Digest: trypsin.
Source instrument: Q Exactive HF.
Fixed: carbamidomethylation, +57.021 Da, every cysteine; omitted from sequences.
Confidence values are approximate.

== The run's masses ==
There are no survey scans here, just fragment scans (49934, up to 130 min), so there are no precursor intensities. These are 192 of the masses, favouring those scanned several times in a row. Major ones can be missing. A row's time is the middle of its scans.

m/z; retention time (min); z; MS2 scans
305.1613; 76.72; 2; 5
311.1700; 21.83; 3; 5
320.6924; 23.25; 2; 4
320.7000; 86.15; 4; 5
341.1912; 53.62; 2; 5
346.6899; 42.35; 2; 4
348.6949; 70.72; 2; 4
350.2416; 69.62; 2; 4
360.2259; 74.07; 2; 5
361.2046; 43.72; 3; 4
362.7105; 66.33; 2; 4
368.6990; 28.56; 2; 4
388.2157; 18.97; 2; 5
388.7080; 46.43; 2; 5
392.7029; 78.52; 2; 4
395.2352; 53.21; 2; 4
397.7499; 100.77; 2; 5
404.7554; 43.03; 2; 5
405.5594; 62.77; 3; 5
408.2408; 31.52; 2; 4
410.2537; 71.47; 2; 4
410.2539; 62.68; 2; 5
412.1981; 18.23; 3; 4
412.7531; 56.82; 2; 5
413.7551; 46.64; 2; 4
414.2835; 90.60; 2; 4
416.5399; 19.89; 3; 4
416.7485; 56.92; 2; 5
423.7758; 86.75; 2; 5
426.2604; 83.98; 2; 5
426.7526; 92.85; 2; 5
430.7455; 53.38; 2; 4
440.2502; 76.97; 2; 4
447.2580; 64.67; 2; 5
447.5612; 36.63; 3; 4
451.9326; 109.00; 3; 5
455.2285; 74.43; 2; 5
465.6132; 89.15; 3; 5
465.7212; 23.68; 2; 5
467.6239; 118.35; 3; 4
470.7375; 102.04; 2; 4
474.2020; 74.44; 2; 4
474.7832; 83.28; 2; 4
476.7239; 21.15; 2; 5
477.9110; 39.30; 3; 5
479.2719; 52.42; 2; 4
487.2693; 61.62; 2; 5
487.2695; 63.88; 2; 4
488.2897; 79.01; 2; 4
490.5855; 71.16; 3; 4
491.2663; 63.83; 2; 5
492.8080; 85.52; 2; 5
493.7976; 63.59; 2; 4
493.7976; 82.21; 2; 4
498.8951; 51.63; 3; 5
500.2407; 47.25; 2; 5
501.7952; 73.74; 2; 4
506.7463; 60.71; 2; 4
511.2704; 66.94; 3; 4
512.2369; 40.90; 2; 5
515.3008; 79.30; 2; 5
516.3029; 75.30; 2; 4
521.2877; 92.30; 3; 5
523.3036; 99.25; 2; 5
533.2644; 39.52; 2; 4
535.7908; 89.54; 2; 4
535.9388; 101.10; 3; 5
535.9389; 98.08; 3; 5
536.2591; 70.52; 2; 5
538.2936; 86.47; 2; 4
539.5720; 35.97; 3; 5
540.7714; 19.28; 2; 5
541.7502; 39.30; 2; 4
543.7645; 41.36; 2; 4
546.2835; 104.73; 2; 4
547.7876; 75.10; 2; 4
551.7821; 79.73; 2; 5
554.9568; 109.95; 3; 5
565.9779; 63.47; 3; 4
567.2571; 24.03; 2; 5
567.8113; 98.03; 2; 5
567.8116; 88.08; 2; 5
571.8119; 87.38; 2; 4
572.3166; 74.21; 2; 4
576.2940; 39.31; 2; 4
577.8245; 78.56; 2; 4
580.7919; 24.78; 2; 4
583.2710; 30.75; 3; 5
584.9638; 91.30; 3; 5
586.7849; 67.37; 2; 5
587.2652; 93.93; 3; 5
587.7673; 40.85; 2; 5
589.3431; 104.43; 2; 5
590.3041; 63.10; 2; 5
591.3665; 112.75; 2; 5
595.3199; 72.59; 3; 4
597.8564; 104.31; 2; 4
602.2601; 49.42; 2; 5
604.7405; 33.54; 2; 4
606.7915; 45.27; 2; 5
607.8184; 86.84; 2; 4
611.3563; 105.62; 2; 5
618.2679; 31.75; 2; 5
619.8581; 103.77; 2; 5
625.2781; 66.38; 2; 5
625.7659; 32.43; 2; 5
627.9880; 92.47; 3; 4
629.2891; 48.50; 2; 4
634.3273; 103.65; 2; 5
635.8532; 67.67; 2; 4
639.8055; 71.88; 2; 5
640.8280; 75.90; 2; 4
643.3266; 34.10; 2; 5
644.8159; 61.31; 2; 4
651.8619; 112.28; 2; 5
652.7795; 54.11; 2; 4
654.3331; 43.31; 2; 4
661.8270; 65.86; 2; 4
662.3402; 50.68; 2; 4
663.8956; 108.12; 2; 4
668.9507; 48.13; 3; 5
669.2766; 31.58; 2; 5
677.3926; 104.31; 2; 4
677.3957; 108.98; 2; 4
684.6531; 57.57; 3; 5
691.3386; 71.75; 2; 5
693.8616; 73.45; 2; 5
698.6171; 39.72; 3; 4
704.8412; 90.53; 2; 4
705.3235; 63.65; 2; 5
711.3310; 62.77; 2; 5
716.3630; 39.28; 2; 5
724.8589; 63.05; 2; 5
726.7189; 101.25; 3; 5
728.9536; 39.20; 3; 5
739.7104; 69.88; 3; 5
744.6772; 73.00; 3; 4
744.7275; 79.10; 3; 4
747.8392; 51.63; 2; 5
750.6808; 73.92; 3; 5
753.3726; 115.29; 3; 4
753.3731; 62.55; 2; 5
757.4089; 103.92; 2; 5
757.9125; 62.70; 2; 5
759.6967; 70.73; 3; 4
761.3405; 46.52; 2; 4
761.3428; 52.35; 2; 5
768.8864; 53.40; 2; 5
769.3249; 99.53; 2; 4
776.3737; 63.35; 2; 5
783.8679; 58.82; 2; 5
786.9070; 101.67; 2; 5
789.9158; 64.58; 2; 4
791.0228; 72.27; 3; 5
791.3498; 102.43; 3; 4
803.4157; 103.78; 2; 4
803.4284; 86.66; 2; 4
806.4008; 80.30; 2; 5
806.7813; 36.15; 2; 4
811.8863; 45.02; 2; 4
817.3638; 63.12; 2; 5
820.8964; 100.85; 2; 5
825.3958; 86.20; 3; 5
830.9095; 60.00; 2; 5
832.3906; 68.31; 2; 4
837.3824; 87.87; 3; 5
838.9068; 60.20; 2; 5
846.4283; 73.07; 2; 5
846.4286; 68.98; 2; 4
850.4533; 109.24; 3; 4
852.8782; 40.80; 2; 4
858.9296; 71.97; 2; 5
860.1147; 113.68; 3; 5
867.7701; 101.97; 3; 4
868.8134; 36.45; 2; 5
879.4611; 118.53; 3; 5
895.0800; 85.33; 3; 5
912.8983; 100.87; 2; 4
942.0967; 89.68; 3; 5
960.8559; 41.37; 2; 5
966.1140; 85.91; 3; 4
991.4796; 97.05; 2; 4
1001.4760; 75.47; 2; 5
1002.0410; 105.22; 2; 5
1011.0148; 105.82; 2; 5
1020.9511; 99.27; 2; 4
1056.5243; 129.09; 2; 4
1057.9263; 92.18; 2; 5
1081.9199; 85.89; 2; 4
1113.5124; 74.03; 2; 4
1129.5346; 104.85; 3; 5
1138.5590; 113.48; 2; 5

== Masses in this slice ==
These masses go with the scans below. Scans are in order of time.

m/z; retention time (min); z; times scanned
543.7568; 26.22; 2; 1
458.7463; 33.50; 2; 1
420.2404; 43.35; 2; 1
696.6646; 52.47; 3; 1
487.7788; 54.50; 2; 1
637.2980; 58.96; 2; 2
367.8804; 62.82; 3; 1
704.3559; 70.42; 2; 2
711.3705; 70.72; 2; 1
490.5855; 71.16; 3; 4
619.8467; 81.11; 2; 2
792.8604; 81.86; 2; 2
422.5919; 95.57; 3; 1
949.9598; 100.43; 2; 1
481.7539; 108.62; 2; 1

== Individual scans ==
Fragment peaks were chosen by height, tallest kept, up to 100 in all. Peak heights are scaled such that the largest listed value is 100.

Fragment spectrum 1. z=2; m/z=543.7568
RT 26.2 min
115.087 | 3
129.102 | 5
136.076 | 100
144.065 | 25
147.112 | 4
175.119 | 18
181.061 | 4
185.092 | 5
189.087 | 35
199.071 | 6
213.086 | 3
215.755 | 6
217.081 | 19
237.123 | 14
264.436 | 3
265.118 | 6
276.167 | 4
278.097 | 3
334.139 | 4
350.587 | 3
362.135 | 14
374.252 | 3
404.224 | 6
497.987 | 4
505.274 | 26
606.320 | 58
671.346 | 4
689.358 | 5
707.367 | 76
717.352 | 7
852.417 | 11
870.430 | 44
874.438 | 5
Fragment assignments: 175.119 y1, 276.167 y2, 404.224 y3, 505.274 y4, 606.320 y5, 707.367 y6, 870.430 y7, 217.081 b2, 689.358 y6-H2O, 852.417 y7-H2O, 199.071 b2-H2O, 362.135 b3-H2O, 189.087 a2, 237.123 internal-TY-CO, 265.118 internal-TY, 136.076 imm. Y
Possible sequences:
1. DTYTTTQTR [very high]

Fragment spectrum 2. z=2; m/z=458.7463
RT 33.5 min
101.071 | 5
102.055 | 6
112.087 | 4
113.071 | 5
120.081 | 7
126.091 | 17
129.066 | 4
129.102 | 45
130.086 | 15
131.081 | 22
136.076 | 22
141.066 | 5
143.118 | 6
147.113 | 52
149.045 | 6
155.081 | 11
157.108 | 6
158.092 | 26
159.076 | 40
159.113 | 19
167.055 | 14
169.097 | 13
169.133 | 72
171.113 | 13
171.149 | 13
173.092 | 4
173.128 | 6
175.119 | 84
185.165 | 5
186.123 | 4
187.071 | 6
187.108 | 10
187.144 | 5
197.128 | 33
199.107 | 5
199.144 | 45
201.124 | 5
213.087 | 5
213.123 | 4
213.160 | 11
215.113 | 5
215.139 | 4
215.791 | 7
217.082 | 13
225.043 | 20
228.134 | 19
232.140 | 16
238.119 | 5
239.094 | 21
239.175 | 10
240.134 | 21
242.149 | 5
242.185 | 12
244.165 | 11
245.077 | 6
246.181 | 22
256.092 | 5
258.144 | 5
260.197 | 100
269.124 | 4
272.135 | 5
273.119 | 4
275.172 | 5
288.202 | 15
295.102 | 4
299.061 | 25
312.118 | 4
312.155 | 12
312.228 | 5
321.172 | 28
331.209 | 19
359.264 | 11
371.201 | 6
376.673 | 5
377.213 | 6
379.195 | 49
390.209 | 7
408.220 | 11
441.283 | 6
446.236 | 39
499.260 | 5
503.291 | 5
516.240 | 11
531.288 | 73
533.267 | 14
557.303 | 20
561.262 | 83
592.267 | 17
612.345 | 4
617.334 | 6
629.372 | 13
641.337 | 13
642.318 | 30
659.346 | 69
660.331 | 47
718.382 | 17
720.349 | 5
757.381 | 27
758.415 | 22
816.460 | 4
Fragment assignments: 175.119 y1, 232.140 y2, 331.209 y3, 531.288 y5, 659.346 y6, 758.415 y7, 159.076 b2, 258.144 b3, 157.108 y1-H2O, 158.092 y1-NH3, 215.113 y2-NH3, 641.337 y6-H2O, 642.318 y6-NH3, 321.172 y6-H2O²⁺, 371.201 y7-NH3²⁺, 141.066 b2-H2O, 240.134 b3-H2O, 131.081 a2, 101.071 imm. Q, 102.055 imm. E, 112.087 imm. R-NH3
Possible sequences:
1. ASVQAEVGR [high]

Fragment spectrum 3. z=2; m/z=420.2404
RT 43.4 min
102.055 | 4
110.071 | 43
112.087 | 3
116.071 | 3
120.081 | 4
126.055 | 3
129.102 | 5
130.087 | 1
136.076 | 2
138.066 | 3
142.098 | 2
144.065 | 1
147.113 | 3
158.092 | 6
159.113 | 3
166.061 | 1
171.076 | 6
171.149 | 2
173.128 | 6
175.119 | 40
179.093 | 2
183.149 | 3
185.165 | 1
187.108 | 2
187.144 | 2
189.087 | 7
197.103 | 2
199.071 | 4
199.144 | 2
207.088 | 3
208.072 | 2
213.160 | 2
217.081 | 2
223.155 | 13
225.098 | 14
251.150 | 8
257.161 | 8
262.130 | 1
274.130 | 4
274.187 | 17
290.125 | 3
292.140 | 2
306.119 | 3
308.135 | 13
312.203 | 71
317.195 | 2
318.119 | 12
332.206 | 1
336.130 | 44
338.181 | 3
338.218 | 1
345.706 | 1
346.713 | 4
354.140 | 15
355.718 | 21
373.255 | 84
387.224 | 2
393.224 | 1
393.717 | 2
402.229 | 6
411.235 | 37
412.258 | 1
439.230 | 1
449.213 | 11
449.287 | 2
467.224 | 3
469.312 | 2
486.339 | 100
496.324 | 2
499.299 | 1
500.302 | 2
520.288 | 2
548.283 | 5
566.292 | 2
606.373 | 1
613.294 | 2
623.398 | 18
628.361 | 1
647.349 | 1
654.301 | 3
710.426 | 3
Fragment assignments: 175.119 y1, 274.187 y2, 373.255 y3, 486.339 y4, 623.398 y5, 312.203 y5²⁺, 710.426 y6, 355.718 y6²⁺, 217.081 b2, 354.140 b3, 467.224 b4, 566.292 b5, 158.092 y1-NH3, 257.161 y2-NH3, 469.312 y4-NH3, 606.373 y5-NH3, 346.713 y6-H2O²⁺, 199.071 b2-H2O, 336.130 b3-H2O, 449.213 b4-H2O, 548.283 b5-H2O, 647.349 b6-H2O, 102.055 a1, 189.087 a2, 439.230 a4, 411.235 p-H2O²⁺, 171.149 internal-VV-CO, 185.165 internal-IV-CO, 197.103 internal-SH-CO, 199.144 internal-VV, 207.088 internal-SH-H2O, 213.160 internal-IV, 223.155 internal-HI-CO, 225.098 internal-SH, 251.150 internal-HI, 338.181 internal-SHI, 449.287 internal-HIVV, 110.071 imm. H, 112.087 imm. R-NH3
Possible sequences:
1. ESHIVVR [very high]

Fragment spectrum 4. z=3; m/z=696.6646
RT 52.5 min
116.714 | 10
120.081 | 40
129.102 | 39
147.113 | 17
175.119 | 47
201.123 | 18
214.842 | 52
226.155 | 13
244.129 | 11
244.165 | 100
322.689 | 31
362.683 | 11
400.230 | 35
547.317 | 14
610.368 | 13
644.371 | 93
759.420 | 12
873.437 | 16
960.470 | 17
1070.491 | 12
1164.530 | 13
Fragment assignments: 175.119 y1, 547.317 y5, 644.371 y6, 322.689 y6²⁺, 873.437 y8, 960.470 y9, 244.129 b3, 400.230 b4, 610.368 b6
Possible sequences:
1. SGVRPLCNDESDNPSAITR [high]

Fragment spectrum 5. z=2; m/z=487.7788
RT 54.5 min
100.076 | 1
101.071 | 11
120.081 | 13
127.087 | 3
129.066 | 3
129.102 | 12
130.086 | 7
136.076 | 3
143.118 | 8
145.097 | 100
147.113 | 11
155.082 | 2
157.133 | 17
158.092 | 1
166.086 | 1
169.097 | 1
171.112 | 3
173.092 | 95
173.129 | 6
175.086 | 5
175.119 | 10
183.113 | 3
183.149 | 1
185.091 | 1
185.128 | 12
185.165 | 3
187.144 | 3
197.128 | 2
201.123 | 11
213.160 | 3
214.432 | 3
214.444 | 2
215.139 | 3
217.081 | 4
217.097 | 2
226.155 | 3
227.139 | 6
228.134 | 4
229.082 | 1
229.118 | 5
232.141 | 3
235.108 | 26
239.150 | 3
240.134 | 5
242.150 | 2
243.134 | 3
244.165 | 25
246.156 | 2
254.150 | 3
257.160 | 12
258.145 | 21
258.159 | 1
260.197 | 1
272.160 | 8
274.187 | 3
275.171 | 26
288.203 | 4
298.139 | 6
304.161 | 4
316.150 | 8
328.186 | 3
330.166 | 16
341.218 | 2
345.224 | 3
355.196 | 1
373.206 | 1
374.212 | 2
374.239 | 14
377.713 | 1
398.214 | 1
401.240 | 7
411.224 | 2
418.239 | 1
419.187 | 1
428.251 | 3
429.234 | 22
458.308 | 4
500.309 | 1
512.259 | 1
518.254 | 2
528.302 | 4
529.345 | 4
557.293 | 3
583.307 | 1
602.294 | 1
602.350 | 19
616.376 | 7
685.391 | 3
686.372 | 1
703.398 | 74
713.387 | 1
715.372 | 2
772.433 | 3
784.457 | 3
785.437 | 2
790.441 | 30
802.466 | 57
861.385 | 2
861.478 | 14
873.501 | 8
Fragment assignments: 147.113 y1, 275.171 y2, 374.239 y3, 244.165 y4²⁺, 602.350 y5, 703.398 y6, 802.466 y7, 873.501 y8, 173.092 b2, 272.160 b3, 373.206 b4, 129.102 y1-H2O, 130.086 y1-NH3, 257.160 y2-H2O, 258.145 y2-NH3, 685.391 y6-H2O, 686.372 y6-NH3, 784.457 y7-H2O, 785.437 y7-NH3, 428.251 y8-H2O²⁺, 155.082 b2-H2O, 254.150 b3-H2O, 355.196 b4-H2O, 583.307 b6-H2O, 145.097 a2, 143.118 internal-AV-CO, 171.112 internal-AV, 173.129 internal-VT-CO, 183.113 internal-VT-H2O, 185.165 internal-LV-CO, 201.123 internal-VT, 213.160 internal-LV, 217.081 internal-TD, 228.134 internal-VQ, 229.118 internal-DL, 298.139 internal-VTD-H2O, 316.150 internal-VTD, 328.186 internal-DLV, 330.166 internal-TDL, 341.218 internal-LVQ, 429.234 internal-VTDL, 101.071 imm. Q
Possible sequences:
1. TAVTDLVQK [very high]

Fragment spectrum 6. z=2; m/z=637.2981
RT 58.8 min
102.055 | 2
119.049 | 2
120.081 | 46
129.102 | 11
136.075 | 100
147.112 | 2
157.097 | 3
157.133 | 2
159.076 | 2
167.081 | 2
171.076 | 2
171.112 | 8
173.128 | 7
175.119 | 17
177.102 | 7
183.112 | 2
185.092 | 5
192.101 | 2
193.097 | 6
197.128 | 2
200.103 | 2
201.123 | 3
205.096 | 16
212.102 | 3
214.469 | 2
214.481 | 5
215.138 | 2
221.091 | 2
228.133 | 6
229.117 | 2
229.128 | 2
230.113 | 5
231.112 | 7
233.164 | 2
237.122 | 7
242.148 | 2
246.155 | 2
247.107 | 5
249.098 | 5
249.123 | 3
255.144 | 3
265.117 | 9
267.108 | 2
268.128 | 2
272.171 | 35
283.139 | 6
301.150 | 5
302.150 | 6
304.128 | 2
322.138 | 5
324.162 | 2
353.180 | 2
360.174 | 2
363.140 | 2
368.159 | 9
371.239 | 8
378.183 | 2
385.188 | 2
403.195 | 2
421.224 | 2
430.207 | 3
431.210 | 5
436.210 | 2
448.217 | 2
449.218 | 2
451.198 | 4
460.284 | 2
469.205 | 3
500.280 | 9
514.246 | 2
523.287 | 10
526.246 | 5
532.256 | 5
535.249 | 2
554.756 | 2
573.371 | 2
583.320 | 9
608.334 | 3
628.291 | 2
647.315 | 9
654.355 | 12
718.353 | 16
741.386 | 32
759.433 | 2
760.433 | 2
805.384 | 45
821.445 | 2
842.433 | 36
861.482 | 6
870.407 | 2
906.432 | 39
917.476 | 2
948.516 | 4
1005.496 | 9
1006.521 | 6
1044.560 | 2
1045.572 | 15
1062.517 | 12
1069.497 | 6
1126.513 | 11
Fragment assignments: 175.119 y1, 272.171 y2, 371.239 y3, 500.280 y4, 647.315 y5, 324.162 y5²⁺, 718.353 y6, 805.384 y7, 403.195 y7²⁺, 906.432 y8, 1069.497 y9, 535.249 y9²⁺, 1126.513 y10, 205.096 b2, 368.159 b3, 469.205 b4, 255.144 y2-NH3, 583.320 y5-CH4SO, 654.355 y6-CH4SO, 741.386 y7-CH4SO, 842.433 y8-CH4SO, 1005.496 y9-CH4SO, 526.246 y9-H2O²⁺, 1062.517 y10-CH4SO, 554.756 y10-H2O²⁺, 451.198 b4-H2O, 177.102 a2, 628.291 p-H2O²⁺, 159.076 internal-SA, 193.097 internal-GY-CO, 197.128 internal-VP, 201.123 internal-EV-CO, 221.091 internal-GY, 229.117 internal-EV, 237.122 internal-YT-CO, 247.107 internal-YT-H2O, 265.117 internal-YT, 304.128 internal-GYT-H2O, 322.138 internal-GYT, 102.055 imm. E, 120.081 imm. F, 136.075 imm. Y
Possible sequences:
1. FGYTSAM[Oxidation]EVPR [very high]

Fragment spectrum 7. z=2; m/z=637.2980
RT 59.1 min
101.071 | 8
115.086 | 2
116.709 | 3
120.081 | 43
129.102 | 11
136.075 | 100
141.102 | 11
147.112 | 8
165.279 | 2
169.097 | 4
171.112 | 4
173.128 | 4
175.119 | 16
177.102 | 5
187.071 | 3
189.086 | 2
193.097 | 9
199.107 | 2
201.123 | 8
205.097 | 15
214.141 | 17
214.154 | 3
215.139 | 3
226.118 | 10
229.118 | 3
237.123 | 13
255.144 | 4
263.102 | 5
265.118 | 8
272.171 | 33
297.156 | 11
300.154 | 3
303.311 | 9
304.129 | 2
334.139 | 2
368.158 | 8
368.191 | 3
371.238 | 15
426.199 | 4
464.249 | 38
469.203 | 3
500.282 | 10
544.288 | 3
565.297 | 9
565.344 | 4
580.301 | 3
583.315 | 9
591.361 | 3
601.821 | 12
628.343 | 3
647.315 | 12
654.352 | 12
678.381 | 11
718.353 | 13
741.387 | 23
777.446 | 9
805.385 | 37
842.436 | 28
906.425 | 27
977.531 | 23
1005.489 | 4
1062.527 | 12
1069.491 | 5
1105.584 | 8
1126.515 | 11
Same precursor as scan 6 and at about the same time. Shared peaks include scan 6's y3, y4, y5, y6, y7, y8, y9 and y10.
Fragment assignments: 175.119 y1, 272.171 y2, 371.238 y3, 500.282 y4, 647.315 y5, 718.353 y6, 805.385 y7, 906.425 y8, 1069.491 y9, 1126.515 y10, 205.097 b2, 368.158 b3, 469.203 b4, 255.144 y2-NH3, 583.315 y5-CH4SO, 654.352 y6-CH4SO, 741.387 y7-CH4SO, 842.436 y8-CH4SO, 1005.489 y9-CH4SO, 177.102 a2, 189.086 internal-TS, 201.123 internal-EV-CO, 229.118 internal-EV, 237.123 internal-YT-CO, 265.118 internal-YT, 120.081 imm. F, 136.075 imm. Y
Possible sequences:
1. FGYTSAM[Oxidation]EVPR [very high]
Probable second peptide in the scan: APQAEVLTPGYK (2+), giving 147.112 y1, 169.097 b2, 297.156 b3, 368.191 b4, 464.249 y4, 565.297 y5, 678.381 y6, 777.446 y7, 977.531 y9, 1105.584 y10

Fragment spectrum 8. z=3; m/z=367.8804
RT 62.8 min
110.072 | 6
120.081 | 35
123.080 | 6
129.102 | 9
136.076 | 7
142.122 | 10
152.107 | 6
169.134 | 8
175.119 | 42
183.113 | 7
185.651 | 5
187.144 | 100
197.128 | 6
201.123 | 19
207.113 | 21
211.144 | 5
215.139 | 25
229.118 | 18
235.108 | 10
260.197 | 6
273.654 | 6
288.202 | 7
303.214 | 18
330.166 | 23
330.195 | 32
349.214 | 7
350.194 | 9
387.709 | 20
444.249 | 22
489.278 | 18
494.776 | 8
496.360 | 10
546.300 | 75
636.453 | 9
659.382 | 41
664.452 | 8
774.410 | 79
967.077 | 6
Fragment assignments: 175.119 y1, 303.214 y2, 489.278 y4, 546.300 y5, 273.654 y5²⁺, 659.382 y6, 330.195 y6²⁺, 774.410 y7, 387.709 y7²⁺, 444.249 y8²⁺, 494.776 y9²⁺, 215.139 b2, 197.128 b2-H2O, 187.144 a2, 201.123 internal-LD-CO, 229.118 internal-LD, 330.166 internal-TLD
Possible sequences:
1. LTLDLGGEKR [very high]

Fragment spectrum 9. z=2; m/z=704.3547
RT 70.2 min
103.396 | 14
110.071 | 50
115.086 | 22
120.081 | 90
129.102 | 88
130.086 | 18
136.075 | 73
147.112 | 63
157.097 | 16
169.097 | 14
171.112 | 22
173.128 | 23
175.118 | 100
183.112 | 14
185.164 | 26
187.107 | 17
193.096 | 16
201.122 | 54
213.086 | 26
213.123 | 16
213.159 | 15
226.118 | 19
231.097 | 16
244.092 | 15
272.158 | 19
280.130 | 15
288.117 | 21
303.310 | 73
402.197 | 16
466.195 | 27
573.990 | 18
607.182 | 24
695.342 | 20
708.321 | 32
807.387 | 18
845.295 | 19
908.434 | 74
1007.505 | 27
Fragment assignments: 147.112 y1, 466.195 y4, 708.321 y6, 807.387 y7, 908.434 y8, 1007.505 y9, 171.112 b2, 272.158 b3, 129.102 y1-H2O, 130.086 y1-NH3, 402.197 y4-CH4SO, 695.342 p-H2O²⁺, 288.117 internal-GTE
Possible sequences:
1. LGTEVTVLEGM[Oxidation]DK [very high]

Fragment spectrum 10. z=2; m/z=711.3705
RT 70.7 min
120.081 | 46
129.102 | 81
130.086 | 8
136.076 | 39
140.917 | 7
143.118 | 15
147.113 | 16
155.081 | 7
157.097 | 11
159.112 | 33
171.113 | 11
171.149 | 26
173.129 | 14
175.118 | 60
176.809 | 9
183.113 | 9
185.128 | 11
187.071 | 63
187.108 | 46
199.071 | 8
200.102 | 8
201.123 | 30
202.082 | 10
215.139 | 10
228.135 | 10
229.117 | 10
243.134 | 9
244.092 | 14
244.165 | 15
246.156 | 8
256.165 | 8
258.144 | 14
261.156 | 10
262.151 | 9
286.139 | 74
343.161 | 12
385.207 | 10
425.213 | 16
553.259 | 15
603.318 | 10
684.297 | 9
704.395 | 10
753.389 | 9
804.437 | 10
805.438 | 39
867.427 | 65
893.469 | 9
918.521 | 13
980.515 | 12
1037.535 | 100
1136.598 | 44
Fragment assignments: 175.118 y1, 262.151 y2, 425.213 y3, 753.389 y6, 867.427 y7, 980.515 y8, 1037.535 y9, 1136.598 y10, 187.071 b2, 286.139 b3, 385.207 b4, 258.144 a3, 129.102 internal-VG-CO, 143.118 internal-GI-CO, 157.097 internal-VG, 171.113 internal-GI, 201.123 internal-EV-CO, 202.082 internal-NS, 228.135 internal-IN, 229.117 internal-EV, 256.165 internal-VVG, 136.076 imm. Y
Possible sequences:
1. GEVVGINSQIYSR [very high]

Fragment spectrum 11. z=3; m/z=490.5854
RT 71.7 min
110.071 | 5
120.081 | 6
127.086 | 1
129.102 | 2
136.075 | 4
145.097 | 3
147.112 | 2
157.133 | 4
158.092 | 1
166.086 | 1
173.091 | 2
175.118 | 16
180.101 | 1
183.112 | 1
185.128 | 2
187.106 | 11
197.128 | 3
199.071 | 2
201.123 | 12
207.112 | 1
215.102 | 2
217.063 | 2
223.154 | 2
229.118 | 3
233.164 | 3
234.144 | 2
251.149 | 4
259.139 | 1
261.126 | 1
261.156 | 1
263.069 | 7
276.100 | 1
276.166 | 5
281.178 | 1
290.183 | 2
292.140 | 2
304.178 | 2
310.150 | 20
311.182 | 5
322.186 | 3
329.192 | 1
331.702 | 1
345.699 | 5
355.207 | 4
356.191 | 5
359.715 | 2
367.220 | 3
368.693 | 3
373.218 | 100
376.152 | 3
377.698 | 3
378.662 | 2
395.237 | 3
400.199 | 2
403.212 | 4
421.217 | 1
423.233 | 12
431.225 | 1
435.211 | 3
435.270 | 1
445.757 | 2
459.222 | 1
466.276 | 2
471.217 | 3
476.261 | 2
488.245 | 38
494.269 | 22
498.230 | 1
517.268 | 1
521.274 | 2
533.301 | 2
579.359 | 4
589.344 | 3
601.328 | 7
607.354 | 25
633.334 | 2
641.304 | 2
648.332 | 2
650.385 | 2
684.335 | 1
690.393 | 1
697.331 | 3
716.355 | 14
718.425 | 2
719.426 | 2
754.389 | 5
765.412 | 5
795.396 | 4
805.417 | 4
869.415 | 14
Fragment assignments: 175.118 y1, 276.166 y2, 373.218 y3, 488.245 y4, 601.328 y5, 716.355 y6, 173.091 b2, 310.150 b3, 423.233 b4, 494.269 b5, 607.354 b6, 304.178 b6²⁺, 754.389 b7, 377.698 b7²⁺, 869.415 b8, 435.211 b8²⁺, 158.092 y1-NH3, 259.139 y2-NH3, 355.207 y3-H2O, 356.191 y3-NH3, 471.217 y4-NH3, 292.140 b3-H2O, 476.261 b5-H2O, 589.344 b6-H2O, 690.393 b7-CH4SO, 368.693 b7-H2O²⁺, 805.417 b8-CH4SO, 145.097 a2, 395.237 a4, 466.276 a5, 579.359 a6, 157.133 internal-IA-CO, 185.128 internal-IA, 201.123 internal-DI-CO, 223.154 internal-HI-CO, 229.118 internal-DI, 251.149 internal-HI, 261.126 internal-LM[Oxidation], 263.069 internal-M[Oxidation]D, 322.186 internal-AHI, 376.152 internal-LM[Oxidation]D, 435.270 internal-HIAL, 110.071 imm. H
Possible sequences:
1. TAHIALM[Oxidation]DIDPTR [very high]

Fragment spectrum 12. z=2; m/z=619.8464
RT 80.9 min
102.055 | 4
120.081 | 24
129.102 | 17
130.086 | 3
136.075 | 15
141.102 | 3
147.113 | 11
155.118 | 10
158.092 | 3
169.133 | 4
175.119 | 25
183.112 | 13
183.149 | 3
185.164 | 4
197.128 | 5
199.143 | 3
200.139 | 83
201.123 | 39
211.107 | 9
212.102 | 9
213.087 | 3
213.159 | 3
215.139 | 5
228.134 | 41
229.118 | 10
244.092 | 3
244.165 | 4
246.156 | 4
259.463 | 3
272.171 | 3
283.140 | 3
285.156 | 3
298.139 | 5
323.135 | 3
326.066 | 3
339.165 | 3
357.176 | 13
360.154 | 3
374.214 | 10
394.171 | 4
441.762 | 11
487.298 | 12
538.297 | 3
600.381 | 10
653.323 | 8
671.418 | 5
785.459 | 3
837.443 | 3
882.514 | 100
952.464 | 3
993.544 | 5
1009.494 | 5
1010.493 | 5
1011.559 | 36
Fragment assignments: 175.119 y1, 246.156 y2, 374.214 y3, 487.298 y4, 600.381 y5, 671.418 y6, 785.459 y7, 882.514 y8, 441.762 y8²⁺, 1011.559 y9, 228.134 b2, 357.176 b3, 993.544 b9, 158.092 y1-NH3, 211.107 b2-NH3, 339.165 b3-H2O, 200.139 a2, 212.102 internal-PN, 283.140 internal-PNA, 102.055 imm. E
Possible sequences:
1. NIEPNALLQAR [very high]

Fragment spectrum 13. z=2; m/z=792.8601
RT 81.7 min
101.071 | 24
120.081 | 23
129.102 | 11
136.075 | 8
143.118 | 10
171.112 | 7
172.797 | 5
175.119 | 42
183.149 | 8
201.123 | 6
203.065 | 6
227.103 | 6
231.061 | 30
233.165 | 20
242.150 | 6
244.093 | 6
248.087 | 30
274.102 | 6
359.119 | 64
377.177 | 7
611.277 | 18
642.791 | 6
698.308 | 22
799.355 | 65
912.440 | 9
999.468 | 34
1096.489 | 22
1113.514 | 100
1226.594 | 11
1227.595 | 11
Fragment assignments: 175.119 y1, 377.177 y3, 611.277 y5, 698.308 y6, 799.355 y7, 912.440 y8, 999.468 y9, 1113.514 y10, 1226.594 y11, 231.061 b2, 359.119 b3, 1096.489 y10-NH3, 203.065 a2, 201.123 internal-SL, 242.150 internal-QI, 244.093 internal-DQ, 101.071 imm. Q, 120.081 imm. F, 1227.595 y11 13C
Possible sequences:
1. DDQINSLTSSFSDR [very high]

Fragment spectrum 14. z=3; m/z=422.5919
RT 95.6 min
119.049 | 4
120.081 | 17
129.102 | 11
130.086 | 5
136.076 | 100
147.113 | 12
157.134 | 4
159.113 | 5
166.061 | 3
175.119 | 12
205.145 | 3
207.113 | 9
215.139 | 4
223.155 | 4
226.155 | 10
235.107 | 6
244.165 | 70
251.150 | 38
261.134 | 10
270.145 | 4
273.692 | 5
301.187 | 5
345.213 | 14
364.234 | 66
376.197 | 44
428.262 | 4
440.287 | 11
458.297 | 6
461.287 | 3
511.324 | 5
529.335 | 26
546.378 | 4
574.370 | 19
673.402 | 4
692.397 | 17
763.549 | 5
Fragment assignments: 147.113 y1, 244.165 y2, 345.213 y3, 458.297 y4, 529.335 y5, 692.397 y6, 251.150 b2, 364.234 b3, 461.287 b4, 574.370 b5, 129.102 y1-H2O, 130.086 y1-NH3, 226.155 y2-H2O, 440.287 y4-H2O, 511.324 y5-H2O, 223.155 a2, 546.378 a5, 207.113 internal-YA-CO, 215.139 internal-LT, 235.107 internal-YA, 136.076 imm. Y
Possible sequences:
1. IHIPIYALTPK [very high]

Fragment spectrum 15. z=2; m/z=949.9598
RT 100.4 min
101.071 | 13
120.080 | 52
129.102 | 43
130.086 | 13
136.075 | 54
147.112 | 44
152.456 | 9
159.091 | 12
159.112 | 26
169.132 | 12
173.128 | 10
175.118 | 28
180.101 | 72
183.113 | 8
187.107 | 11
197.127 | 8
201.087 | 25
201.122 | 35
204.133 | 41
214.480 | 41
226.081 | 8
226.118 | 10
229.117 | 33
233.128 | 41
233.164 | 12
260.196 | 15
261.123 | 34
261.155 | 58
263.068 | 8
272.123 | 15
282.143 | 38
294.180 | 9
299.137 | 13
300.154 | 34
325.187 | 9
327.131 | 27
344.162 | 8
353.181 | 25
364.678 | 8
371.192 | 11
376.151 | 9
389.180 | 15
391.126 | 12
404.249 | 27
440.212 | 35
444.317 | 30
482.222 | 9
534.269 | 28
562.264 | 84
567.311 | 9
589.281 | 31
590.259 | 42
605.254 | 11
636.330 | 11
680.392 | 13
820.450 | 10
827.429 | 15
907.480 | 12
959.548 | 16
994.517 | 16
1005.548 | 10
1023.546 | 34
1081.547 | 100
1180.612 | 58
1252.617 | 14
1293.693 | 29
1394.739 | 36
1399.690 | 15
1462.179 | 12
Fragment assignments: 147.112 y1, 204.133 y2, 404.249 y4, 567.311 y5, 680.392 y6, 827.429 y7, 1023.546 y9, 1252.617 y11, 1399.690 y12, 229.117 b2, 300.154 b3, 371.192 b4, 129.102 y1-H2O, 130.086 y1-NH3, 187.107 y2-NH3, 959.548 y9-CH4SO, 1005.548 y9-H2O, 282.143 b3-H2O, 353.181 b4-H2O, 482.222 b5-H2O, 201.122 a2, 272.123 internal-AAE, 327.131 internal-DNP, 344.162 internal-PVM[Oxidation], 120.080 imm. F, 136.075 imm. Y
Possible sequences:
1. EVAAEFDNPVM[Oxidation]LYSIGK [very high]

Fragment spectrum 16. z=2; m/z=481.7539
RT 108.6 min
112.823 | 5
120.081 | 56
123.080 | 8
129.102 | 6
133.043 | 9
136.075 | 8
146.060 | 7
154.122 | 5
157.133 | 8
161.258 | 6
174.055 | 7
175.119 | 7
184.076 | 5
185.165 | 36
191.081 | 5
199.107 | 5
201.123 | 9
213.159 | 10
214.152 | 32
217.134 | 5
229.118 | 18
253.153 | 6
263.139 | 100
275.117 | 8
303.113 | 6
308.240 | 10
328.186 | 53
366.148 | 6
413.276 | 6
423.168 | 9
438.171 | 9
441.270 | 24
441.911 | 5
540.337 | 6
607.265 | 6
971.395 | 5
Fragment assignments: 263.139 y2, 423.168 y3, 213.159 b2, 328.186 b3, 441.270 b4, 540.337 b5, 185.165 a2, 413.276 a4, 201.123 internal-ID-CO, 229.118 internal-ID, 120.081 imm. F, 133.043 imm. C(cam)
Possible sequences:
1. VIDLVCPF [very high]

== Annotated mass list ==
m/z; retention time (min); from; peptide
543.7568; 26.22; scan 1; DTYTTTQTR
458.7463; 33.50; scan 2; ASVQAEVGR
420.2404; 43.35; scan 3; ESHIVVR
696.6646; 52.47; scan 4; SGVRPLCNDESDNPSAITR
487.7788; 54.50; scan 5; TAVTDLVQK
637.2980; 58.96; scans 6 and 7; FGYTSAM[Oxidation]EVPR
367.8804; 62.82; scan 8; LTLDLGGEKR
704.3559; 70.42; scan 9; LGTEVTVLEGM[Oxidation]DK
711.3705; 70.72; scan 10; GEVVGINSQIYSR
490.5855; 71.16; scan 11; TAHIALM[Oxidation]DIDPTR
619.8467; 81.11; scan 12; NIEPNALLQAR
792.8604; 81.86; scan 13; DDQINSLTSSFSDR
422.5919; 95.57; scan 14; IHIPIYALTPK
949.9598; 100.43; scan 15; EVAAEFDNPVM[Oxidation]LYSIGK
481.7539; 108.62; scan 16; VIDLVCPF